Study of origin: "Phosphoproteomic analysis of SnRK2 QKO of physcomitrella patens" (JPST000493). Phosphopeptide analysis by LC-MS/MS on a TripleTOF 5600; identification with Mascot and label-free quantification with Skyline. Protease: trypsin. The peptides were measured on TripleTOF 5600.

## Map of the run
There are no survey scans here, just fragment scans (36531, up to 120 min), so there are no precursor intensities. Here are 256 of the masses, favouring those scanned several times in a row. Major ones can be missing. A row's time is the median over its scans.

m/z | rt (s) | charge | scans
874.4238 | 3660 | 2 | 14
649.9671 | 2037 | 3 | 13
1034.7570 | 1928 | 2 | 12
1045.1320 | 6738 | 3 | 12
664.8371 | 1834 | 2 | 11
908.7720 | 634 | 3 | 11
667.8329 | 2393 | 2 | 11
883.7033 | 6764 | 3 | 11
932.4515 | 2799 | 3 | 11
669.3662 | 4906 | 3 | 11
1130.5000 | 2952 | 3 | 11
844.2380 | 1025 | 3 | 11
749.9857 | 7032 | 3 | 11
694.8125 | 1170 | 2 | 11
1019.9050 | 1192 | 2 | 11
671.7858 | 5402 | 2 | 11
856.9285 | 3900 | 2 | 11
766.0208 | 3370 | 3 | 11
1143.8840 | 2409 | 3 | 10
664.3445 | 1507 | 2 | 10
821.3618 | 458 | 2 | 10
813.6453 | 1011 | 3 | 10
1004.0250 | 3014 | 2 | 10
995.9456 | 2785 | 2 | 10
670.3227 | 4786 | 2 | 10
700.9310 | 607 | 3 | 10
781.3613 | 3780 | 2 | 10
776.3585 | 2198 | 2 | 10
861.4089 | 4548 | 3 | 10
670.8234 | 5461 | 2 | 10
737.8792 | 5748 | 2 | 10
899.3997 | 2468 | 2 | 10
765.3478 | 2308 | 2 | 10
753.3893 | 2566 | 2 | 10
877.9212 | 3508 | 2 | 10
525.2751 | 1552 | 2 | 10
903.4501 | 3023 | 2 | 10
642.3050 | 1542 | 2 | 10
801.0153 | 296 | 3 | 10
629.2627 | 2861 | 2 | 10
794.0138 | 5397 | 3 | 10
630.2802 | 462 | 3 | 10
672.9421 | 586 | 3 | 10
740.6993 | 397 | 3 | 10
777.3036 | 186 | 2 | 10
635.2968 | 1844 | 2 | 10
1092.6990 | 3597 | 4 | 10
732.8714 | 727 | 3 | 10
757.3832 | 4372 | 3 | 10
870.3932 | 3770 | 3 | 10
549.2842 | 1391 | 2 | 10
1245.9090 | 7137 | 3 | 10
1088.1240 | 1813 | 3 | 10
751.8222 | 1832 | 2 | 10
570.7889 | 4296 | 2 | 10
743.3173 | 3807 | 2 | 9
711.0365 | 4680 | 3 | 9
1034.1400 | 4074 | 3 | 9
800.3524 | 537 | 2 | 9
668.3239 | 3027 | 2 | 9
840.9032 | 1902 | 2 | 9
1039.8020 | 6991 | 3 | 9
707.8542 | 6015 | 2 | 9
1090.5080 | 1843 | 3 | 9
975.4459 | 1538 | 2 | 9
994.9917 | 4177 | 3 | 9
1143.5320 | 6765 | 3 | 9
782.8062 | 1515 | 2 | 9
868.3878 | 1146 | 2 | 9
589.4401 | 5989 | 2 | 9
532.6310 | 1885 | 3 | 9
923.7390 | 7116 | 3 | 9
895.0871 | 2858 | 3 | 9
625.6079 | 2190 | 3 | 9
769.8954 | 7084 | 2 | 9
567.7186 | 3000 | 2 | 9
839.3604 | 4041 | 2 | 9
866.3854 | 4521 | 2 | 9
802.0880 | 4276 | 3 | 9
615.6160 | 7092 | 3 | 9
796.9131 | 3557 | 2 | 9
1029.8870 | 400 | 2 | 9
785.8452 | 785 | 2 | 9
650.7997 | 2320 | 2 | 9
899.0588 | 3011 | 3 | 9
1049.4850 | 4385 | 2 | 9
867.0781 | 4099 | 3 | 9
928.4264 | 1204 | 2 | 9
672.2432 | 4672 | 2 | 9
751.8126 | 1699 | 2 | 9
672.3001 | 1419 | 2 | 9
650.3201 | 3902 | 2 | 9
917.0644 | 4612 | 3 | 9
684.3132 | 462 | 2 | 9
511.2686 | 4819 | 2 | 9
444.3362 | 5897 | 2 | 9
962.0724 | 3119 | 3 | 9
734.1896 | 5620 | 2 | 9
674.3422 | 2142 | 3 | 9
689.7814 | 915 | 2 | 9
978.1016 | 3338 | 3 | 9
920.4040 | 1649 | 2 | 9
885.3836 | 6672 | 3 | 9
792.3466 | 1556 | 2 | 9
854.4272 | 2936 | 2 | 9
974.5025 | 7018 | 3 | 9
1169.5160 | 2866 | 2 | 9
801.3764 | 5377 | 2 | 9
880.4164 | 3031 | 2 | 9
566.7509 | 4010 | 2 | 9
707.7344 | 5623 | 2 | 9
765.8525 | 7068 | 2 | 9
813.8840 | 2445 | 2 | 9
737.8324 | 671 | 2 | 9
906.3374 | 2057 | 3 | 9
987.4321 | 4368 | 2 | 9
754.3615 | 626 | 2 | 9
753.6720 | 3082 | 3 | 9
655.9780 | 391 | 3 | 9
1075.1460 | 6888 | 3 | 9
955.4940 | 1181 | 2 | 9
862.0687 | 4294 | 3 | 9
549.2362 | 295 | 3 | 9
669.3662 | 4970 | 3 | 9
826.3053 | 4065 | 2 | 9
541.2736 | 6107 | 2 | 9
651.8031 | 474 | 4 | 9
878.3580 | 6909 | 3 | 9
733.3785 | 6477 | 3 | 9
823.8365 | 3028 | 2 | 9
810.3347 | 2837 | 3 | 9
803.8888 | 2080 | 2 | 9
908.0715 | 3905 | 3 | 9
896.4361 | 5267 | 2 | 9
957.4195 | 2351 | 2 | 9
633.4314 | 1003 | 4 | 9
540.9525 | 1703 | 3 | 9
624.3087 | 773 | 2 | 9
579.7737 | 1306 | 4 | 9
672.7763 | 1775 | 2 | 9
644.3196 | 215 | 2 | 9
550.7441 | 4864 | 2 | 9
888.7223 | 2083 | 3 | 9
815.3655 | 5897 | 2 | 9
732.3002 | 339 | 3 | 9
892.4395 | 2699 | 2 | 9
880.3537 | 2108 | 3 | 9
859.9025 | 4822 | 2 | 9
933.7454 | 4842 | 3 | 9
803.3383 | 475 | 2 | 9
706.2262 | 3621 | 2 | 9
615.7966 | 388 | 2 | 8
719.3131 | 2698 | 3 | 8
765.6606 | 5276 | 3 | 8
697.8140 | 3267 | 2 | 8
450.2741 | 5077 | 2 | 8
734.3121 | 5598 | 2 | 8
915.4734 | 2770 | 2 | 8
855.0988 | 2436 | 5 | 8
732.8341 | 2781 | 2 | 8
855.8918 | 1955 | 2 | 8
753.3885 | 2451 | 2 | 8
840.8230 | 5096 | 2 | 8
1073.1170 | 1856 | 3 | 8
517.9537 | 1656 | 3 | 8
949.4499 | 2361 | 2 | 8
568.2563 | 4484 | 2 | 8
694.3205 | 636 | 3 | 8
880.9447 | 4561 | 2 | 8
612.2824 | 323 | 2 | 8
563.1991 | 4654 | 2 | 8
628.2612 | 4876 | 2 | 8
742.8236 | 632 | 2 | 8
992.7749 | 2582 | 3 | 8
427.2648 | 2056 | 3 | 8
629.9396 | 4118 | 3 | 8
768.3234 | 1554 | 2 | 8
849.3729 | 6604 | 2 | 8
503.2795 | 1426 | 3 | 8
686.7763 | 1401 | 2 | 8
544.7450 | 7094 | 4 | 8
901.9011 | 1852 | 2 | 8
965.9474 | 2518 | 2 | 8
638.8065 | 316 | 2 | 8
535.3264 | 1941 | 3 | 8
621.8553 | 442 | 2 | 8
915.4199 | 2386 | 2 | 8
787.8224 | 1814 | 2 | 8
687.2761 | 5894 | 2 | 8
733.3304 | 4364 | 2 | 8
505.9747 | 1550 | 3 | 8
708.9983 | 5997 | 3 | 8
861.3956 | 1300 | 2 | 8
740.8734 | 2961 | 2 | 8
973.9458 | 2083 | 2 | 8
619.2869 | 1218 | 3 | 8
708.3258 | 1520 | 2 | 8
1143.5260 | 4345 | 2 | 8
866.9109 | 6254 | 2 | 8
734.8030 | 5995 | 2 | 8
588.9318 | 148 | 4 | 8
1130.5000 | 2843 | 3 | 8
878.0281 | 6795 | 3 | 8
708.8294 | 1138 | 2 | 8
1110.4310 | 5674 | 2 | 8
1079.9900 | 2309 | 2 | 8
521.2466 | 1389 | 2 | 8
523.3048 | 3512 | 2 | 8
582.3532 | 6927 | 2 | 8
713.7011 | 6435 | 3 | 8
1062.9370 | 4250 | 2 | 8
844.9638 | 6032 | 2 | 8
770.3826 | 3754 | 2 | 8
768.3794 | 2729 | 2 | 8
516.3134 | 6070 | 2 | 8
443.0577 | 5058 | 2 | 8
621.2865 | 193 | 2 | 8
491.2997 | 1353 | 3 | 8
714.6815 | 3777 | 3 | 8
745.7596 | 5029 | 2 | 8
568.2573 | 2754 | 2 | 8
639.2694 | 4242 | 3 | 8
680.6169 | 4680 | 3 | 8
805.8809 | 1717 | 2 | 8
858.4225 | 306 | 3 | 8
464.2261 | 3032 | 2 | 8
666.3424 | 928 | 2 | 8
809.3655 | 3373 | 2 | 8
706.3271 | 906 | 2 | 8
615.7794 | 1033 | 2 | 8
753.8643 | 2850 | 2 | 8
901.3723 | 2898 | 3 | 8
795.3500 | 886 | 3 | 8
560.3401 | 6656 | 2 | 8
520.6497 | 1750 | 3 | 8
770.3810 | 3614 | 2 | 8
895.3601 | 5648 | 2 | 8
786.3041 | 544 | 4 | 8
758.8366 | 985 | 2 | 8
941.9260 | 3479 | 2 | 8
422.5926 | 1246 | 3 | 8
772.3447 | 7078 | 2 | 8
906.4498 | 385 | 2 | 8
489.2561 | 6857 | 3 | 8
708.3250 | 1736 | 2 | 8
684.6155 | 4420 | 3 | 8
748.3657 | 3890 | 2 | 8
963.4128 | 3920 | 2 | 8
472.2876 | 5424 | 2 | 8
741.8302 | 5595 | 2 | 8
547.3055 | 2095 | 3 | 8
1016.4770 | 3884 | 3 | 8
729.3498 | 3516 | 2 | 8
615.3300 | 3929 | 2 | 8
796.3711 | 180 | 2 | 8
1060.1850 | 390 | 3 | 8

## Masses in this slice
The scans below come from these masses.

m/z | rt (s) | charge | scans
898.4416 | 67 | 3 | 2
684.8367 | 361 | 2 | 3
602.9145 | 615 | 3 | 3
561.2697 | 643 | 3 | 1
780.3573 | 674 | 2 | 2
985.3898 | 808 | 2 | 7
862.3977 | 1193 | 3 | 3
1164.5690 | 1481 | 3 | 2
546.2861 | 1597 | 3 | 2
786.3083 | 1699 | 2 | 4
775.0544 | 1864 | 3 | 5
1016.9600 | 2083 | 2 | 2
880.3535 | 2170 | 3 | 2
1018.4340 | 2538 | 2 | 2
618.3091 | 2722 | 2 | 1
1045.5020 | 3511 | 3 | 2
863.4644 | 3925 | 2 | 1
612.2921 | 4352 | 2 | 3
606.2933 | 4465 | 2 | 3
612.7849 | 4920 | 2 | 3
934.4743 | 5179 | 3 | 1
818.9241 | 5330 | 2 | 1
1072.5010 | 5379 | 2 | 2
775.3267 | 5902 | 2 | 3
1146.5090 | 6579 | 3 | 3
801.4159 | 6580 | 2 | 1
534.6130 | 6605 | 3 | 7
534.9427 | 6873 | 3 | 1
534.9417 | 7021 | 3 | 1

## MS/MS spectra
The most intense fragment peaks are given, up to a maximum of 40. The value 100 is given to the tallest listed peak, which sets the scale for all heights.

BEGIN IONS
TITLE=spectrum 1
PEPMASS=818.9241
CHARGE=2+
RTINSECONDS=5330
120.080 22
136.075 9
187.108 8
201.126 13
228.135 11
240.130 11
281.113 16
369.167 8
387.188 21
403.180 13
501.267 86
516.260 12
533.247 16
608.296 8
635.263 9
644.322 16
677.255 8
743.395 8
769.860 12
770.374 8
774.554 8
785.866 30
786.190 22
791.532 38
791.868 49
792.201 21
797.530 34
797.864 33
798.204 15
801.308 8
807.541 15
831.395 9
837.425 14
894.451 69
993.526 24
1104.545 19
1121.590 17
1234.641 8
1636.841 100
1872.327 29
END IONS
Leading candidate: VSTDIQVGSFEDVLK [high, 90%]
What each peak is: 120.080 imm. F, 187.108 b2, 403.180 b4, 516.260 b5, 644.322 b6, 743.395 b7, 837.425 y7, 894.451 y8, 993.526 y9, 1104.545 y10-NH3, 1121.590 y10, 1636.841 precursor

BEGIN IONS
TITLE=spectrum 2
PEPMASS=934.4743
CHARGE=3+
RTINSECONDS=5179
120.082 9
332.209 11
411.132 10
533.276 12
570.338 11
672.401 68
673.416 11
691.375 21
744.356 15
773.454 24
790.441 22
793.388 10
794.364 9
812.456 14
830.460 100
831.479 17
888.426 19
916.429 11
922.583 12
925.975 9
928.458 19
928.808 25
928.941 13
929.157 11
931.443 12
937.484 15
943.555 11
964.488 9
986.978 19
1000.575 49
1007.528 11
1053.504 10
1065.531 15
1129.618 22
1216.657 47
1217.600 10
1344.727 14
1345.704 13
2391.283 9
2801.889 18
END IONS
Leading candidate: S[Phospho]KDPPAIVGGSPSLAGASEGLGTPSLSLR [high, 90%]
What each peak is: 411.132 b3, 672.401 y6, 691.375 b7-H3PO4, 773.454 y7, 790.441 b8-H3PO4, 793.388 b17(2+), 812.456 y8-H2O, 830.460 y8, 888.426 b8, 928.458 precursor-H2O(3+), 928.808 precursor-NH3(3+), 937.484 b21-H3PO4(2+), 943.555 y9, 1000.575 y10, 1065.531 b23(2+), 1129.618 y11, 1216.657 y12, 1344.727 y14, 2391.283 y26

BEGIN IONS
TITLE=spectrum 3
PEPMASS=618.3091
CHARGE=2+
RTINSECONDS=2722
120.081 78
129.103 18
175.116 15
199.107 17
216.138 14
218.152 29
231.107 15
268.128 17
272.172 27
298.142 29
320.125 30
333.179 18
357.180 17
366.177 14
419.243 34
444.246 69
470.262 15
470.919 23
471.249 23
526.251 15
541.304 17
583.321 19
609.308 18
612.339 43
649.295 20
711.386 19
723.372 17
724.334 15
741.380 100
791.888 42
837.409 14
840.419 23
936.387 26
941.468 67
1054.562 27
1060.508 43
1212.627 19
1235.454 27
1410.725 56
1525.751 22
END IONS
Leading candidate: unidentified

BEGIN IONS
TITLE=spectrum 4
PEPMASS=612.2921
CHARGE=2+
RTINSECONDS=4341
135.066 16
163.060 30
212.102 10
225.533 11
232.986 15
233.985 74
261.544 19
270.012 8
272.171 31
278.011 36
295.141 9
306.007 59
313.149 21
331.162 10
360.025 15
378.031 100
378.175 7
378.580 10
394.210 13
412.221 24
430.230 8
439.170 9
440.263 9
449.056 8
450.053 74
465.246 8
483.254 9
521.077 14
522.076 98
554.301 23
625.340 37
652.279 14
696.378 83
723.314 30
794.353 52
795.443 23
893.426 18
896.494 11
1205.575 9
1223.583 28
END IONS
Leading candidate: GTATVAANVS[Phospho]PR [very high, 99%]
What each peak is: 212.102 b3-H2O, 272.171 y2, 313.149 b4-H2O, 331.162 b4, 412.221 b5-H2O, 430.230 b5, 439.170 y3, 440.263 y4-H3PO4, 483.254 b6-H2O, 554.301 b7-H2O, 625.340 y6-H3PO4, 652.279 y5, 696.378 y7-H3PO4, 723.314 y6, 794.353 y7, 795.443 y8-H3PO4, 893.426 y8, 896.494 y9-H3PO4, 1223.583 precursor

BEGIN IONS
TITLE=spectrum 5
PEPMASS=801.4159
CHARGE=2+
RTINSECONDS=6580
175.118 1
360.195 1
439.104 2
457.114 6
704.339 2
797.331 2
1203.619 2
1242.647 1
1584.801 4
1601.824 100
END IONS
Leading candidate: RLESIGLENTEANR [high, 90%]
What each peak is: 175.118 y1, 360.195 y3, 704.339 y6, 1203.619 y11, 1242.647 b11

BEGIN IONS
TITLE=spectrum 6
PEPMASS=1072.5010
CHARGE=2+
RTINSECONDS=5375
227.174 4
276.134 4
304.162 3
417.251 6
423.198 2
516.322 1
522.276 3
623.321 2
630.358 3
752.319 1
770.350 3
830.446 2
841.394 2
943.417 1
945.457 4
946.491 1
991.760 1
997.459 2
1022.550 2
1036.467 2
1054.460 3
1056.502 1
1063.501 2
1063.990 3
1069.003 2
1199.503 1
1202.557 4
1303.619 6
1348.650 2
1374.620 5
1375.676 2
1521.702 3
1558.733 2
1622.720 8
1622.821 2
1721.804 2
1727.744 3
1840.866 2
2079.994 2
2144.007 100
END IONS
Leading candidate: GFAFVTM[Oxidation]ATQEDAENVIER [very high, 99%]
What each peak is: 276.134 b3, 304.162 y2, 417.251 y3, 423.198 b4, 516.322 y4, 522.276 b5, 623.321 b6, 630.358 y5, 770.350 b7, 830.446 y7, 841.394 b8, 945.457 y8, 1056.502 y9-H2O, 1063.501 precursor-H2O(2+), 1063.990 precursor-NH3(2+), 1202.557 y10, 1303.619 y11, 1521.702 y13, 1558.733 y14-CH4SO, 1622.720 y14, 1721.804 y15, 1727.744 b16, 1840.866 b17, 2144.007 precursor

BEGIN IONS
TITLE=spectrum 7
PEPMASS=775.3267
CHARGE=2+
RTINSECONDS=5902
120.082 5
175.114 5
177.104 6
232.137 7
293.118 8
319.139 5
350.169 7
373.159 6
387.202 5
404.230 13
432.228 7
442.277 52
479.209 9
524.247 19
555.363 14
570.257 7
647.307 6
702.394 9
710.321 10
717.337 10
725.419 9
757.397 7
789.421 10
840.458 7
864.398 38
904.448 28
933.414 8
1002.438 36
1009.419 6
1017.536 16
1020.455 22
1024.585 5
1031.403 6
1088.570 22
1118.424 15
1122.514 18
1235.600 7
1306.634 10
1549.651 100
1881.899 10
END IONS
Leading candidate: GFGGLSS[Phospho]PGWSFDR [high, 90%]
What each peak is: 120.082 imm. F, 177.104 a2, 319.139 b4, 404.230 a5, 432.228 b5, 524.247 y4, 710.321 y5, 864.398 y7, 933.414 y8-H3PO4, 1020.455 y9-H3PO4, 1031.403 y8, 1118.424 y9, 1549.651 precursor
Probably mixed in: SVYEPM[Oxidation]QTGLIAIDSM[Oxidation]IPIGR [z=3] - 350.169 b3, 442.277 y4, 479.209 b4, 555.363 y5, 702.394 y6, 1017.536 y9, 1088.570 y10, 1122.514 b10, 1235.600 b11, 1306.634 b12, 1881.899 b17

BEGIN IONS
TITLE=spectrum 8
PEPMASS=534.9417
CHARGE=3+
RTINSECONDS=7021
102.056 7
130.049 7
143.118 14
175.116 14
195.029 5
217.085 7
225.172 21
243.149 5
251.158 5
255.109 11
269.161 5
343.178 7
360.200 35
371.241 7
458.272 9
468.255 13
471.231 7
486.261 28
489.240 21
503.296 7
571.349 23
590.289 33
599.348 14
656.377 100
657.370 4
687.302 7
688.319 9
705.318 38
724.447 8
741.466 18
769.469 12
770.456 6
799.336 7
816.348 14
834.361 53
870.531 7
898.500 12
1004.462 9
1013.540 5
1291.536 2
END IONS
Against scan 5, this peptide measures about 0.99 Da heavier. Shared peaks include scan 5's y1 and y3. Moved by the same mass: that scan's y6 to 705.318.
Leading candidate: RLESIGLEN[Deamidated]TEANR [very high, 99%]
What each peak is: 102.056 imm. E, 175.116 y1, 343.178 y3-NH3, 360.200 y3, 371.241 a3, 458.272 a4, 468.255 b4-H2O, 471.231 y4-H2O, 486.261 b4, 489.240 y4, 590.289 y5, 599.348 b5, 656.377 b6, 687.302 y6-H2O, 705.318 y6, 741.466 a7, 769.469 b7, 816.348 y7-H2O, 834.361 y7, 898.500 b8, 1004.462 y9, 1013.540 b9

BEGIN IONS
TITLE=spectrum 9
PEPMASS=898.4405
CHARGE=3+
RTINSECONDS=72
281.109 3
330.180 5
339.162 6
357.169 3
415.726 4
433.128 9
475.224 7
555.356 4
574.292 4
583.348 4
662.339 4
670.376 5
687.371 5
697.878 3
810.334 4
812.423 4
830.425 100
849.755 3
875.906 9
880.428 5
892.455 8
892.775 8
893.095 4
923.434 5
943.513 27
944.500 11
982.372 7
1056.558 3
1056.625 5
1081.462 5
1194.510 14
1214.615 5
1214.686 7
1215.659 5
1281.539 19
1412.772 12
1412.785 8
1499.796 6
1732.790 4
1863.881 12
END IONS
Leading candidate: C[Glutathione]VPFTEVLSPTGTLLPAEELGSK [very low, 35%]
What each peak is: 574.292 PFTEV internal, 583.348 PTGTLL internal, 662.339 y6, 687.371 PFTEVL internal, 697.878 y14-H2O(2+), 812.423 y8-H2O, 830.425 y8, 892.775 precursor-NH3(3+), 943.513 y9, 982.372 b6, 1194.510 b8, 1214.686 y12, 1281.539 b9, 1412.772 y14, 1499.796 y15, 1732.790 b14-H2O, 1863.881 b15

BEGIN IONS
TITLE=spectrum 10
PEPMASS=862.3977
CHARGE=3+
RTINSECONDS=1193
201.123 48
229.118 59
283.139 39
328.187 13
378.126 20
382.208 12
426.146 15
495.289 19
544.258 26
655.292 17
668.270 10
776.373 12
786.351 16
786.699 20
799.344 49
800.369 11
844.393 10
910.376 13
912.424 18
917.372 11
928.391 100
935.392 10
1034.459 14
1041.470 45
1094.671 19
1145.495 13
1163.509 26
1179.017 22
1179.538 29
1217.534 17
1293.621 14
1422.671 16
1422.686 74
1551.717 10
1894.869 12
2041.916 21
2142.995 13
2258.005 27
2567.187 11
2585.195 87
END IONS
Leading candidate: DIVDTFDDIEPGQVLPYLC[Glutathione]K [high, 90%]
What each peak is: 201.123 a2, 229.118 b2, 283.139 PGQ internal, 328.187 b3, 382.208 PGQV internal, 495.289 PGQVL internal, 544.258 b5, 668.270 y3, 776.373 y11(2+), 928.391 y5, 1034.459 b9, 1041.470 y6, 1145.495 b10-H2O, 1163.509 b10, 1179.017 y18(2+), 1422.671 y10, 1551.717 y11, 1894.869 y14, 2041.916 y15, 2142.995 y16, 2258.005 y17

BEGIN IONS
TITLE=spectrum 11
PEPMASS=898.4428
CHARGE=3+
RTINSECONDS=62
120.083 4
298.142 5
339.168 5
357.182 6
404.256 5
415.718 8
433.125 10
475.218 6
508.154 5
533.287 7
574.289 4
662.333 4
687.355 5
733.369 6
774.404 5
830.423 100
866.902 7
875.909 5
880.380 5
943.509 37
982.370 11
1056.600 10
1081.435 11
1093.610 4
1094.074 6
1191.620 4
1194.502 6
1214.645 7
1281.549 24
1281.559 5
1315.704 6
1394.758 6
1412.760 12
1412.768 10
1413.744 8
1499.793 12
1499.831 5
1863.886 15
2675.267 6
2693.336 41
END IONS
Leading candidate: C[Glutathione]VPFTEVLSPTGTLLPAEELGSK [high, 85%]
What each peak is: 120.083 imm. F, 298.142 PAE internal, 404.256 y4, 415.718 y8(2+), 475.218 PFTE internal, 508.154 b2, 533.287 y5, 574.289 PFTEV internal, 662.333 y6, 733.369 y7, 830.423 y8, 943.509 y9, 982.370 b6, 1056.600 y10, 1081.435 b7, 1194.502 b8, 1214.645 y12, 1281.549 b9, 1315.704 y13, 1394.758 y14-H2O, 1412.760 y14, 1499.793 y15, 1863.886 b15

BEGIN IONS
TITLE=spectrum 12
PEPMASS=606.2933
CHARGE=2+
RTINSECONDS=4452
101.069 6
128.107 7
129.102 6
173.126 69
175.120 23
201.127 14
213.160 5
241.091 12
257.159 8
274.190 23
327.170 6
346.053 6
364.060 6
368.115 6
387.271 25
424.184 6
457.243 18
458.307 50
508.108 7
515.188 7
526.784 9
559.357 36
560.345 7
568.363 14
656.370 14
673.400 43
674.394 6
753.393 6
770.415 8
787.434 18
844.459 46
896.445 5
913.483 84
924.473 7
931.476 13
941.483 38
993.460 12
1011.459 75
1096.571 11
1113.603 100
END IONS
Leading candidate: TVS[Phospho]GNNTAIVR [very high, 99%]
What each peak is: 173.126 a2, 175.120 y1, 201.127 b2, 213.160 IV internal, 257.159 y2-NH3, 274.190 y2, 327.170 b4-H3PO4, 368.115 b3, 387.271 y3, 457.243 y9-H3PO4(2+), 458.307 y4, 559.357 y5, 656.370 y6-NH3, 673.400 y6, 770.415 y7-NH3, 787.434 y7, 844.459 y8, 913.483 y9-H3PO4, 993.460 y9-H2O, 1011.459 y9

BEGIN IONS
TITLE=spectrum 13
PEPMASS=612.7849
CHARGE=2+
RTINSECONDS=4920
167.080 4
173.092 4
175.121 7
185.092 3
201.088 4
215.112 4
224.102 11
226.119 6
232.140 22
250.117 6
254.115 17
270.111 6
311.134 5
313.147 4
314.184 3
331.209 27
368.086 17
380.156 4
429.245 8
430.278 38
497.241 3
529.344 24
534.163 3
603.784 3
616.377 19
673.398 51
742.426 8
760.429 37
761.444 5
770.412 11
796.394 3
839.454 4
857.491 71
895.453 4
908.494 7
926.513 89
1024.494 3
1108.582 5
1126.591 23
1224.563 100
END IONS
Leading candidate: AES[Phospho]PSGSVVVGR [very high, 99%]
What each peak is: 167.080 PS-H2O internal, 173.092 a2, 175.121 y1, 185.092 PS internal, 201.088 b2, 215.112 y2-NH3, 232.140 y2, 270.111 b3-H3PO4, 314.184 y3-NH3, 331.209 y3, 368.086 b3, 429.245 y9(2+), 430.278 y4, 529.344 y5, 534.163 b5-H2O, 603.784 precursor-H2O(2+), 616.377 y6, 673.398 y7, 742.426 y8-H2O, 760.429 y8, 796.394 b9-H3PO4, 857.491 y9, 895.453 b10-H3PO4, 926.513 y10-H3PO4, 1024.494 y10, 1224.563 precursor

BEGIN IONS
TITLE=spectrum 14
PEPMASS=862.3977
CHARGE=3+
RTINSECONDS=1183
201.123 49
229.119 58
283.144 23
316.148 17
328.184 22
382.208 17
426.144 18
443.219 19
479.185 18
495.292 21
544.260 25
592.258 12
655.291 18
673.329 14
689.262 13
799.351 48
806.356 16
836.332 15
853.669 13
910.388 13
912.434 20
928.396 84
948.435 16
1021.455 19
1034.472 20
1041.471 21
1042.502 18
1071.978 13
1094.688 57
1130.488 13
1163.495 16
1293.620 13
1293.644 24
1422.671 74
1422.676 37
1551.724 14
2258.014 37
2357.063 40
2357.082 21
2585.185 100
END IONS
Leading candidate: DIVDTFDDIEPGQVLPYLC[Glutathione]K [low, 40%]
What each peak is: 201.123 a2, 229.119 b2, 316.148 VDT internal, 328.184 b3, 382.208 PGQV internal, 443.219 b4, 495.292 PGQVL internal, 544.260 b5, 673.329 b6-H2O, 806.356 b7, 928.396 y5, 1021.455 y15(2+), 1034.472 b9, 1041.471 y6, 1071.978 y16(2+), 1163.495 b10, 1422.676 y10, 1551.724 y11, 2258.014 y17, 2357.063 y18, 2585.185 precursor

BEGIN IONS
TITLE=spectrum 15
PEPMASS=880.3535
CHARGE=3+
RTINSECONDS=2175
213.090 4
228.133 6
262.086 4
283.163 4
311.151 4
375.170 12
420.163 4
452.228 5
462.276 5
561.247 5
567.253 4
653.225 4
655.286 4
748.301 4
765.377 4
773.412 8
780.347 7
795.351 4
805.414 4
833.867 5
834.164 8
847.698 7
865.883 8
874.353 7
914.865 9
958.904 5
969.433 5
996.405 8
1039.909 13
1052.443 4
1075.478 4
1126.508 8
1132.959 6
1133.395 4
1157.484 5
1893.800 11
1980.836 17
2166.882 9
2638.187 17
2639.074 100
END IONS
Leading candidate: unknown

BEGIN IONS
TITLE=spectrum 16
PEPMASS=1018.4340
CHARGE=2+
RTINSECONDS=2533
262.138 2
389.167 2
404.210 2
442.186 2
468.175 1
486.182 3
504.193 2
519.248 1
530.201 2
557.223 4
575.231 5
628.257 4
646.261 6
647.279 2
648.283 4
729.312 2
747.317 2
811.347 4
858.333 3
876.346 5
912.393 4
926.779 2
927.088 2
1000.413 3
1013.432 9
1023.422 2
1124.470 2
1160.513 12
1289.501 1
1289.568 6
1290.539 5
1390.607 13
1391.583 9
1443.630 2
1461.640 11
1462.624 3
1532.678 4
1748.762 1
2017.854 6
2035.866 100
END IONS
Leading candidate: ATDTDAATEFTTYEDAADK [very high, 99%]
What each peak is: 262.138 y2, 389.167 b4, 404.210 y4, 486.182 b5-H2O, 504.193 b5, 519.248 y5, 557.223 b6-H2O, 575.231 b6, 628.257 b7-H2O, 646.261 b7, 648.283 y6, 729.312 b8-H2O, 747.317 b8, 811.347 y7, 858.333 b9-H2O, 876.346 b9, 912.393 y8, 1013.432 y9, 1023.422 b10, 1124.470 b11, 1160.513 y10, 1289.568 y11, 1390.607 y12, 1443.630 y13-H2O, 1461.640 y13, 1532.678 y14, 1748.762 y16, 2035.866 precursor

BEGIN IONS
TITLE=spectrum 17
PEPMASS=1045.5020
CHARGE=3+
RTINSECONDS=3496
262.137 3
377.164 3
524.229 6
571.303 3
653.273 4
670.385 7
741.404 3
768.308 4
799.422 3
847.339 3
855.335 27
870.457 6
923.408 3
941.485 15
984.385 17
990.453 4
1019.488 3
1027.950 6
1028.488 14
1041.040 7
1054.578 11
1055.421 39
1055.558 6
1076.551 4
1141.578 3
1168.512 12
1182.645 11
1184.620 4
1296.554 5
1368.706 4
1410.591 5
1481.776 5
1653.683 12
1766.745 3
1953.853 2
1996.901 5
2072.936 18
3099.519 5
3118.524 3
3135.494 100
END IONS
Leading candidate: KIEEAVEAAIQWLDQNQLAESDEFDDK [very high, 99%]
What each peak is: 262.137 y2, 377.164 y3, 524.229 y4, 571.303 b5, 653.273 y5, 670.385 b6, 741.404 b13(2+), 768.308 y6, 799.422 b7, 855.335 y7, 870.457 b8, 941.485 b9, 984.385 y8, 1054.578 b10, 1055.421 y9, 1168.512 y10, 1182.645 b11, 1296.554 y11, 1368.706 b12, 1410.591 y12, 1481.776 b13, 1653.683 y14, 1766.745 y15

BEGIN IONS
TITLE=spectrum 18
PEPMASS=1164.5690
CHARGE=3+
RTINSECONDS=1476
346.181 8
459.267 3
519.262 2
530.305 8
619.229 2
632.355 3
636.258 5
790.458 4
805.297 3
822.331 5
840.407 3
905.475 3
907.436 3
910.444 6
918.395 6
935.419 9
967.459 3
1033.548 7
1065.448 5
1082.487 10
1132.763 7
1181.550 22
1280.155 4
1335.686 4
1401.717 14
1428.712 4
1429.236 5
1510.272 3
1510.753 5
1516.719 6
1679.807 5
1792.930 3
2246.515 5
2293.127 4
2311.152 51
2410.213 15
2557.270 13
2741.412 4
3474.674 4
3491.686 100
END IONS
Leading candidate: DVSGNYDALFVPGGHGIIYDGPVDQDFIALGNR [very high, 99%]
What each peak is: 346.181 y3, 459.267 y4, 530.305 y5, 619.229 b6-NH3, 636.258 b6, 790.458 y7, 805.297 b8-NH3, 822.331 b8, 840.407 y15(2+), 905.475 y8, 918.395 b9-NH3, 935.419 b9, 1033.548 y9, 1065.448 b10-NH3, 1082.487 b10, 1181.550 b11, 1335.686 y25(2+), 1401.717 y13, 1428.712 y27(2+), 1510.272 y28(2+), 1516.719 y14, 1679.807 y15, 2293.127 y22-H2O, 2311.152 y22, 2410.213 y23, 2557.270 y24, 2741.412 y26, 3491.686 precursor

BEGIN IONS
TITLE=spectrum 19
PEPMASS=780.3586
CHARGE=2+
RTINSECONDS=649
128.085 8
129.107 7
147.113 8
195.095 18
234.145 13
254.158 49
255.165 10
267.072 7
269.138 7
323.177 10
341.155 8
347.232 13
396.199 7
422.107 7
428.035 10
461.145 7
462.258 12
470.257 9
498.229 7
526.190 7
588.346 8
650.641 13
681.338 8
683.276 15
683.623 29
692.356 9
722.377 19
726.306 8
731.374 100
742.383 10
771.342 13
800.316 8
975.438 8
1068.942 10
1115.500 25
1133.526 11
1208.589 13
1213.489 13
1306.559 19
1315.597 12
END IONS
Leading candidate: RPS[Phospho]FSAAATEDLSK [moderate, 80%] or RPSFS[Phospho]AAATEDLSK [very low, 15%]
The peaks do not settle the modification site.
What each peak is under the best match: 147.113 y1, 234.145 y2, 254.158 b2, 323.177 b3-H3PO4, 347.232 y3, 462.258 y4, 470.257 b4-H3PO4, 692.356 y6, 726.306 b6, 731.374 precursor-H3PO4(2+), 771.342 precursor-H2O(2+), 1115.500 b11-H3PO4, 1208.589 y12-H3PO4, 1213.489 b11, 1306.559 y12

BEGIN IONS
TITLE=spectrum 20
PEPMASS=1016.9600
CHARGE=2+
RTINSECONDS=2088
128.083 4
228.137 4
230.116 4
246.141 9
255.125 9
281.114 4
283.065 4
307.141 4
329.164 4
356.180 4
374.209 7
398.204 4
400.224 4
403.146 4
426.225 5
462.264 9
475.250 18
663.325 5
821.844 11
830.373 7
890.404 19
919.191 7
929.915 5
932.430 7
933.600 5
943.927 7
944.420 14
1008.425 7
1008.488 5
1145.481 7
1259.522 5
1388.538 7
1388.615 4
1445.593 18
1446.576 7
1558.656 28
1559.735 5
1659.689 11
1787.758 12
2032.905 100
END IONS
Leading candidate: DATEVTHEDFNEGITQVQ [high, 85%]
What each peak is: 228.137 y2-H2O, 246.141 y2, 374.209 y3, 475.250 y4, 821.844 b15-NH3(2+), 830.373 b15(2+), 943.927 b17(2+), 1008.425 precursor-NH3(2+), 1145.481 b10, 1259.522 b11, 1388.538 b12, 1445.593 b13, 1558.656 b14, 1659.689 b15, 1787.758 b16, 2032.905 precursor

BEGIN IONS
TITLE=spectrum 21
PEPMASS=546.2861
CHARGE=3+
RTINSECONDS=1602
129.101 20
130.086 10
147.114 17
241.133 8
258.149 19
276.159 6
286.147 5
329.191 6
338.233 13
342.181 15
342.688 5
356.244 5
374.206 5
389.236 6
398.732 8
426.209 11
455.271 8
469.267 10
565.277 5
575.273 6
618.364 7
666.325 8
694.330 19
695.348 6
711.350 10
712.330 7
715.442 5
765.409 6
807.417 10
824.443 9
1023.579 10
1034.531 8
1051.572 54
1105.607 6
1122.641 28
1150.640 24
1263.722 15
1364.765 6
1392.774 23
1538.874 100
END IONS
Leading candidate: REAS[Phospho]REIINVLEK [very high, 99%]
What each peak is: 129.101 y1-H2O, 130.086 y1-NH3, 147.114 y1, 258.149 y2-H2O, 276.159 y2, 286.147 b2, 329.191 a3, 389.236 y3, 426.209 b4-H3PO4, 469.267 b8-H3PO4(2+), 575.273 b9(2+), 711.350 b6-H3PO4, 715.442 y6, 824.443 b7-H3PO4, 1051.572 b9-H3PO4, 1150.640 b10-H3PO4, 1263.722 b11-H3PO4, 1392.774 b12-H3PO4

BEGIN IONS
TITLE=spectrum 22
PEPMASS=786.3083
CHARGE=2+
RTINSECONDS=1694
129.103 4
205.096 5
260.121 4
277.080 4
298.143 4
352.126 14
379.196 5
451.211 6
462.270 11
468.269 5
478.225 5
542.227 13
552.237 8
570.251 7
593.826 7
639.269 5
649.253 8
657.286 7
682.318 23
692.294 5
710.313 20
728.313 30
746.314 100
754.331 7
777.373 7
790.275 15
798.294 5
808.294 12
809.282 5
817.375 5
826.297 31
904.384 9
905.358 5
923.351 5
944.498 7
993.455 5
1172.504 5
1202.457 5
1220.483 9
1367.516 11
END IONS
Leading candidate: ASGS[Phospho]PSTSAPPAEM[Oxidation]W [moderate, 65%] or ASGSPS[Phospho]TSAPPAEM[Oxidation]W [very low, 20%] or AS[Phospho]GSPSTSAPPAEM[Oxidation]W [very low, 5%]
The peaks do not settle the modification site.
What each peak is under the best match: 205.096 y1, 260.121 TSA internal, 352.126 y2, 542.227 PPAEM[Oxidation] internal, 570.251 b7-H3PO4, 649.253 y5, 657.286 b8-H3PO4, 682.318 y6-CH4SO, 728.313 b9-H3PO4, 746.314 y6, 808.294 b9-H2O, 826.297 b9, 904.384 y8, 923.351 b10, 993.455 b12-H3PO4, 1202.457 b13-H2O, 1220.483 b13, 1367.516 b14

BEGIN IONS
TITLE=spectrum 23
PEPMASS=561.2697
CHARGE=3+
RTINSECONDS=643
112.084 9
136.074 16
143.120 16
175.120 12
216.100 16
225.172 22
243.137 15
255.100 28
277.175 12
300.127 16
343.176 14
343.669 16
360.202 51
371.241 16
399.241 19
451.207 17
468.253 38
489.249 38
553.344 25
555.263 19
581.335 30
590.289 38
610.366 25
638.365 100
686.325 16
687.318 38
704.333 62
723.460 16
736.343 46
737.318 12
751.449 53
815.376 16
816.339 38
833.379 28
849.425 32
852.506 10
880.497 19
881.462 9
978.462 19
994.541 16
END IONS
Relative to scan 5, the neutral mass is about 79.97 Da heavier. Recurring here: that scan's y1, y3 and y6.
Leading candidate: RLES[Phospho]IGLENTEANR [very high, 99%]
What each peak is: 175.120 y1, 216.100 NT internal, 243.137 LE internal, 343.176 y3-NH3, 343.669 y6-H2O(2+), 360.202 y3, 371.241 a3, 399.241 b3, 468.253 b4-H3PO4, 489.249 y4, 555.263 precursor-H2O(3+), 581.335 b5-H3PO4, 590.289 y5, 638.365 b6-H3PO4, 686.325 y6-H2O, 687.318 y6-NH3, 704.333 y6, 736.343 b6, 751.449 b7-H3PO4, 815.376 y7-H2O, 816.339 y7-NH3, 833.379 y7, 849.425 b7, 880.497 b8-H3PO4, 978.462 b8, 994.541 b9-H3PO4

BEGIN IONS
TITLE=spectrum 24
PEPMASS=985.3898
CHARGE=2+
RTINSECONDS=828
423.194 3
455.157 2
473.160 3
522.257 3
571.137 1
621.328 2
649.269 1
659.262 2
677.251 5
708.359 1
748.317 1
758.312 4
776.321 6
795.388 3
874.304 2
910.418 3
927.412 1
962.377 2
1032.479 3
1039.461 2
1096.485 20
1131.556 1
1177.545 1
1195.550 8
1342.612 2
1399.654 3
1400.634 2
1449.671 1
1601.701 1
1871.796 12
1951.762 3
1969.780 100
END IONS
Leading candidate: GS[Phospho]GSSDGFVGEDSSVVM[Oxidation]EK [low, 50%] or GSGS[Phospho]SDGFVGEDSSVVM[Oxidation]EK [low, 45%]
The peaks do not settle the modification site.
What each peak is under the best match: 423.194 y3, 473.160 b6-H3PO4, 522.257 y4, 571.137 b6, 621.328 y5, 677.251 b8-H3PO4, 708.359 y6, 776.321 b9-H3PO4, 795.388 y7, 874.304 b9, 910.418 y8, 962.377 b11-H3PO4, 1032.479 y10-CH4SO, 1039.461 y9, 1096.485 y10, 1131.556 y11-CH4SO, 1177.545 y11-H2O, 1195.550 y11, 1342.612 y12, 1399.654 y13, 1601.701 y15, 1969.780 precursor

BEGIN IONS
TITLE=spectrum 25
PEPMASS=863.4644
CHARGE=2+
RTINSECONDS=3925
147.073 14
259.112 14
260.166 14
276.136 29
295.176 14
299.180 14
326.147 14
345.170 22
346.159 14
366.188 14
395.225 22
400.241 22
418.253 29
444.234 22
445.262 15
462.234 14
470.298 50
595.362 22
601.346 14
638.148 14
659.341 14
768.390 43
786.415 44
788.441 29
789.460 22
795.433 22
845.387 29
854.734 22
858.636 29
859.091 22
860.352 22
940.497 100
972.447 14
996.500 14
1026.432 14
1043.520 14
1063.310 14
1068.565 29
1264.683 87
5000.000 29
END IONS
Leading candidate: FQSVPVQPGQTSPLLQ [high, 90%]
What each peak is: 259.112 b2-NH3, 276.136 b2, 462.234 b4, 470.298 y4, 768.390 b7-H2O, 786.415 b7, 940.497 b9, 1068.565 b10, 1264.683 y12

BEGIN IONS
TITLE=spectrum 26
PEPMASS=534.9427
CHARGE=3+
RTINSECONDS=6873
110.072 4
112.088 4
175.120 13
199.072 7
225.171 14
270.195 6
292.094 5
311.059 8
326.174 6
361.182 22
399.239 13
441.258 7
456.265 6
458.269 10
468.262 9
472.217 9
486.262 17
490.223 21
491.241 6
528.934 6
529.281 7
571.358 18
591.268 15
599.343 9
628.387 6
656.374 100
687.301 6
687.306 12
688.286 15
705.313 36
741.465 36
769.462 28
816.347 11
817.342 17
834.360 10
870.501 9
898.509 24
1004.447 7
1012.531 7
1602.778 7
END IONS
Same precursor as scan 8, but 2 min earlier. A modification may sit on another residue here, which would move the fragments between the two sites. Shared peaks include scan 8's b5, b6, b7, b8, y1, y6, y7 and y9.
Leading candidate: RLESIGLENTEAN[Deamidated]R [very high, 98%]
What each peak is: 112.088 imm. R-NH3, 175.120 y1, 270.195 b2, 361.182 y3, 399.239 b3, 458.269 a4, 468.262 b4-H2O, 472.217 y4-H2O, 486.262 b4, 490.223 y4, 528.934 precursor-H2O(3+), 571.358 a5, 591.268 y5, 599.343 b5, 656.374 b6, 687.306 y6-H2O, 688.286 y6-NH3, 705.313 y6, 741.465 a7, 769.462 b7, 816.347 y7-H2O, 817.342 y7-NH3, 834.360 y7, 870.501 a8, 898.509 b8, 1004.447 y9, 1012.531 b9

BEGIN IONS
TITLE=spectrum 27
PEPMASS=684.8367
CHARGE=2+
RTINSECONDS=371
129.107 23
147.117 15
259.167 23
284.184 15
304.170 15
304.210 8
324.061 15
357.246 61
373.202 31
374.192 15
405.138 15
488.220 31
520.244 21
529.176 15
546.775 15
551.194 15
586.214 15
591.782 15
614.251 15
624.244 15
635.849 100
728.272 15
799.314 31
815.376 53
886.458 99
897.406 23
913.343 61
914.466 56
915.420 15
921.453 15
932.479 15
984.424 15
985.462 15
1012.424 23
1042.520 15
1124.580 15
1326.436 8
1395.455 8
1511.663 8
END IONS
Leading candidate: RFS[Phospho]DAAANVPIK [very high, 99%]
What each peak is: 357.246 y3, 373.202 b3-H3PO4, 488.220 b4-H3PO4, 586.214 b4, 635.849 precursor-H3PO4(2+), 728.272 b6, 799.314 b7, 815.376 b8-H3PO4, 913.343 b8, 914.466 b9-H3PO4, 984.424 a9, 1012.424 b9, 1124.580 b11-H3PO4

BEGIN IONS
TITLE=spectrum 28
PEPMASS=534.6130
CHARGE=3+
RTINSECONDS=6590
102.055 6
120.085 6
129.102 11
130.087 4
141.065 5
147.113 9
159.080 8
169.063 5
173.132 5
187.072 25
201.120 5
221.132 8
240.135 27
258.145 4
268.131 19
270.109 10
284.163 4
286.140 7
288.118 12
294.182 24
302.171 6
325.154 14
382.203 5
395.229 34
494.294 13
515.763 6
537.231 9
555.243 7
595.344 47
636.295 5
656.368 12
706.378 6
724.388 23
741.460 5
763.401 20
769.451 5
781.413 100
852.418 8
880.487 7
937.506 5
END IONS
Leading candidate: RLESIGLENTEANR [low, 60%]
What each peak is: 102.055 imm. E, 382.203 b3-NH3, 656.368 b6, 741.460 a7, 769.451 b7, 880.487 b8-H2O

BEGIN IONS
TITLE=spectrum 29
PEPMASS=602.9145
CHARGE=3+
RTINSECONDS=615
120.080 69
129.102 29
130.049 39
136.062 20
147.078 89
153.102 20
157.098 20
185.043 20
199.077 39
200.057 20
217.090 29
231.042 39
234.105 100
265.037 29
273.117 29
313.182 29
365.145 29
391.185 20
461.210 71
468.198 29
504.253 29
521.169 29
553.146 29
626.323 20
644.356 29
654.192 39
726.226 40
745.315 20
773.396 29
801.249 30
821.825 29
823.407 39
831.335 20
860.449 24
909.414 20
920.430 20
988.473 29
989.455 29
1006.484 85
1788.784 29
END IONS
Leading candidate: SGC[Glutathione]TFPSKPSFESQ [low, 40%]
What each peak is: 120.080 imm. F, 130.049 y1-NH3, 147.078 y1, 234.105 y2, 553.146 b3, 654.192 b4, 801.249 b5, 821.825 b13-H2O(2+), 909.414 y8, 988.473 y9-H2O, 989.455 y9-NH3, 1006.484 y9

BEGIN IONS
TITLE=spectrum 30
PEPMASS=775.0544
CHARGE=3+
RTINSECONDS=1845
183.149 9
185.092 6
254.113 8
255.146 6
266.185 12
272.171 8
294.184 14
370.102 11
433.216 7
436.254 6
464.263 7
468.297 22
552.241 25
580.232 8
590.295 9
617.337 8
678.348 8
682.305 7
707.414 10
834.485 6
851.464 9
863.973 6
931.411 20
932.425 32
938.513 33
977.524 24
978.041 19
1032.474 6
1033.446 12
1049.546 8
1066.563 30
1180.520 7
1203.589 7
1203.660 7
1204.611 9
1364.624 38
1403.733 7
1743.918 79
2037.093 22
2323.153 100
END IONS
Leading candidate: S[Phospho]TTPIPGVSSLHQSSGPAAPVPR [low, 45%] or STT[Phospho]PIPGVSSLHQSSGPAAPVPR [very low, 30%] or ST[Phospho]TPIPGVSSLHQSSGPAAPVPR [very low, 10%]
The peaks do not settle the modification site.
What each peak is under the best match: 255.146 y2-NH3, 272.171 y2, 370.102 b3, 436.254 PAAPV internal, 468.297 y4, 552.241 a5, 580.232 b5, 707.414 y7, 851.464 y9, 938.513 y10, 977.524 y20(2+), 1049.546 y11-NH3, 1066.563 y11, 1403.733 y14, 1743.918 y18, 2037.093 y21-H2O

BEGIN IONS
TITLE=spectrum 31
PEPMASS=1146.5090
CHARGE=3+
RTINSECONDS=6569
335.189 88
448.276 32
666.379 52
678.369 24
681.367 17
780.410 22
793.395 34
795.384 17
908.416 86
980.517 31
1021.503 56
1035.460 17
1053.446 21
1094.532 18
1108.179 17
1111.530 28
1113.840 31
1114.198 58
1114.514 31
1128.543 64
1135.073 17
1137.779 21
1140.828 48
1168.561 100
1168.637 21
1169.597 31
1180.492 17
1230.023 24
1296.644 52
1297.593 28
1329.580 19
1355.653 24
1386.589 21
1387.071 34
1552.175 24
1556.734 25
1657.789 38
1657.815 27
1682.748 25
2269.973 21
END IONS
Leading candidate: VEPNLLNEANNM[Oxidation]SNGS[Phospho]PTYQFLDDTEISTK [moderate, 65%] or VEPNLLNEANNM[Oxidation]S[Phospho]NGSPTYQFLDDTEISTK [very low, 20%]
The peaks do not settle the modification site.
What each peak is under the best match: 335.189 y3, 448.276 y4, 666.379 b6, 678.369 y6, 780.410 b7, 793.395 y7, 908.416 y8, 980.517 b9, 1021.503 y9, 1094.532 b10, 1113.840 precursor-H3PO4(3+), 1140.828 precursor-NH3(3+), 1168.561 y10, 1296.644 y11, 1355.653 b12, 1386.589 y24(2+), 1657.789 y14, 1682.748 b16-H3PO4, 2269.973 b20

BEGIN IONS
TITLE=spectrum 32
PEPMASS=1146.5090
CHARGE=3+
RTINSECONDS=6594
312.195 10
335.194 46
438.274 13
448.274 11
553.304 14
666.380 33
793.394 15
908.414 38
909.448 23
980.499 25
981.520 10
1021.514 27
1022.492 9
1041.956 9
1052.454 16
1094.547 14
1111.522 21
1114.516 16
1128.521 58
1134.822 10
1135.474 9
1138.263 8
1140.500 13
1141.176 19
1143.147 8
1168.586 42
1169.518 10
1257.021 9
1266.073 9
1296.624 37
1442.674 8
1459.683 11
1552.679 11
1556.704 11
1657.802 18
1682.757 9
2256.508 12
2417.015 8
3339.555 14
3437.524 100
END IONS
Leading candidate: VEPNLLNEANNM[Oxidation]SNGS[Phospho]PTYQFLDDTEISTK [high, 85%] or VEPNLLNEANNM[Oxidation]S[Phospho]NGSPTYQFLDDTEISTK [very low, 10%]
The peaks do not settle the modification site.
What each peak is under the best match: 335.194 y3, 438.274 PNLL internal, 448.274 y4, 553.304 b5, 666.380 b6, 793.394 y7, 908.414 y8, 980.499 b9, 1021.514 y9, 1041.956 y18(2+), 1094.547 b10, 1140.500 precursor-H2O(3+), 1168.586 y10, 1296.624 y11, 1442.674 b13, 1459.683 y12, 1556.704 b14, 1657.802 y14, 1682.757 b16-H3PO4, 2417.015 b21, 3437.524 precursor

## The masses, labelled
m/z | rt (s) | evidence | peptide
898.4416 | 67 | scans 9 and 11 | C[Glutathione]VPFTEVLSPTGTLLPAEELGSK
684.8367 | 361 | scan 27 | RFS[Phospho]DAAANVPIK
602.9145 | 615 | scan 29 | SGC[Glutathione]TFPSKPSFESQ (only a guess)
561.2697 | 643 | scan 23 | RLES[Phospho]IGLENTEANR
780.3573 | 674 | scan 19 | RPS[Phospho]FSAAATEDLSK (site uncertain)
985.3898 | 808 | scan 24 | GS[Phospho]GSSDGFVGEDSSVVM[Oxidation]EK (site uncertain)
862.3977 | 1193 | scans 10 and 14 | DIVDTFDDIEPGQVLPYLC[Glutathione]K
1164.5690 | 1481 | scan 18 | DVSGNYDALFVPGGHGIIYDGPVDQDFIALGNR
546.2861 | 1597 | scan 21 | REAS[Phospho]REIINVLEK
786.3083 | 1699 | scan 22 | ASGS[Phospho]PSTSAPPAEM[Oxidation]W (site uncertain)
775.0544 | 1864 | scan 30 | S[Phospho]TTPIPGVSSLHQSSGPAAPVPR (site uncertain)
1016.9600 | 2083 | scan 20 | DATEVTHEDFNEGITQVQ
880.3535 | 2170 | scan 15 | no label
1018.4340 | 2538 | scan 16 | ATDTDAATEFTTYEDAADK
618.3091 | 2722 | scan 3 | no label
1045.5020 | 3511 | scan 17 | KIEEAVEAAIQWLDQNQLAESDEFDDK
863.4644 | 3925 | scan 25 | FQSVPVQPGQTSPLLQ
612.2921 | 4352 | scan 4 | GTATVAANVS[Phospho]PR
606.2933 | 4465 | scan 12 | TVS[Phospho]GNNTAIVR
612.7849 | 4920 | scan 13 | AES[Phospho]PSGSVVVGR
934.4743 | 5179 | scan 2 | S[Phospho]KDPPAIVGGSPSLAGASEGLGTPSLSLR
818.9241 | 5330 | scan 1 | VSTDIQVGSFEDVLK
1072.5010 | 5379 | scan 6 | GFAFVTM[Oxidation]ATQEDAENVIER
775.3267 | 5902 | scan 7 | GFGGLSS[Phospho]PGWSFDR
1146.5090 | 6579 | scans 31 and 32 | VEPNLLNEANNM[Oxidation]SNGS[Phospho]PTYQFLDDTEISTK (site uncertain)
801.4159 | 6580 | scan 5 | RLESIGLENTEANR
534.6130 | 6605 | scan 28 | RLESIGLENTEANR (uncertain)
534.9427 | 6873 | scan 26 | RLESIGLENTEAN[Deamidated]R
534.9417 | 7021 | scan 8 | RLESIGLEN[Deamidated]TEANR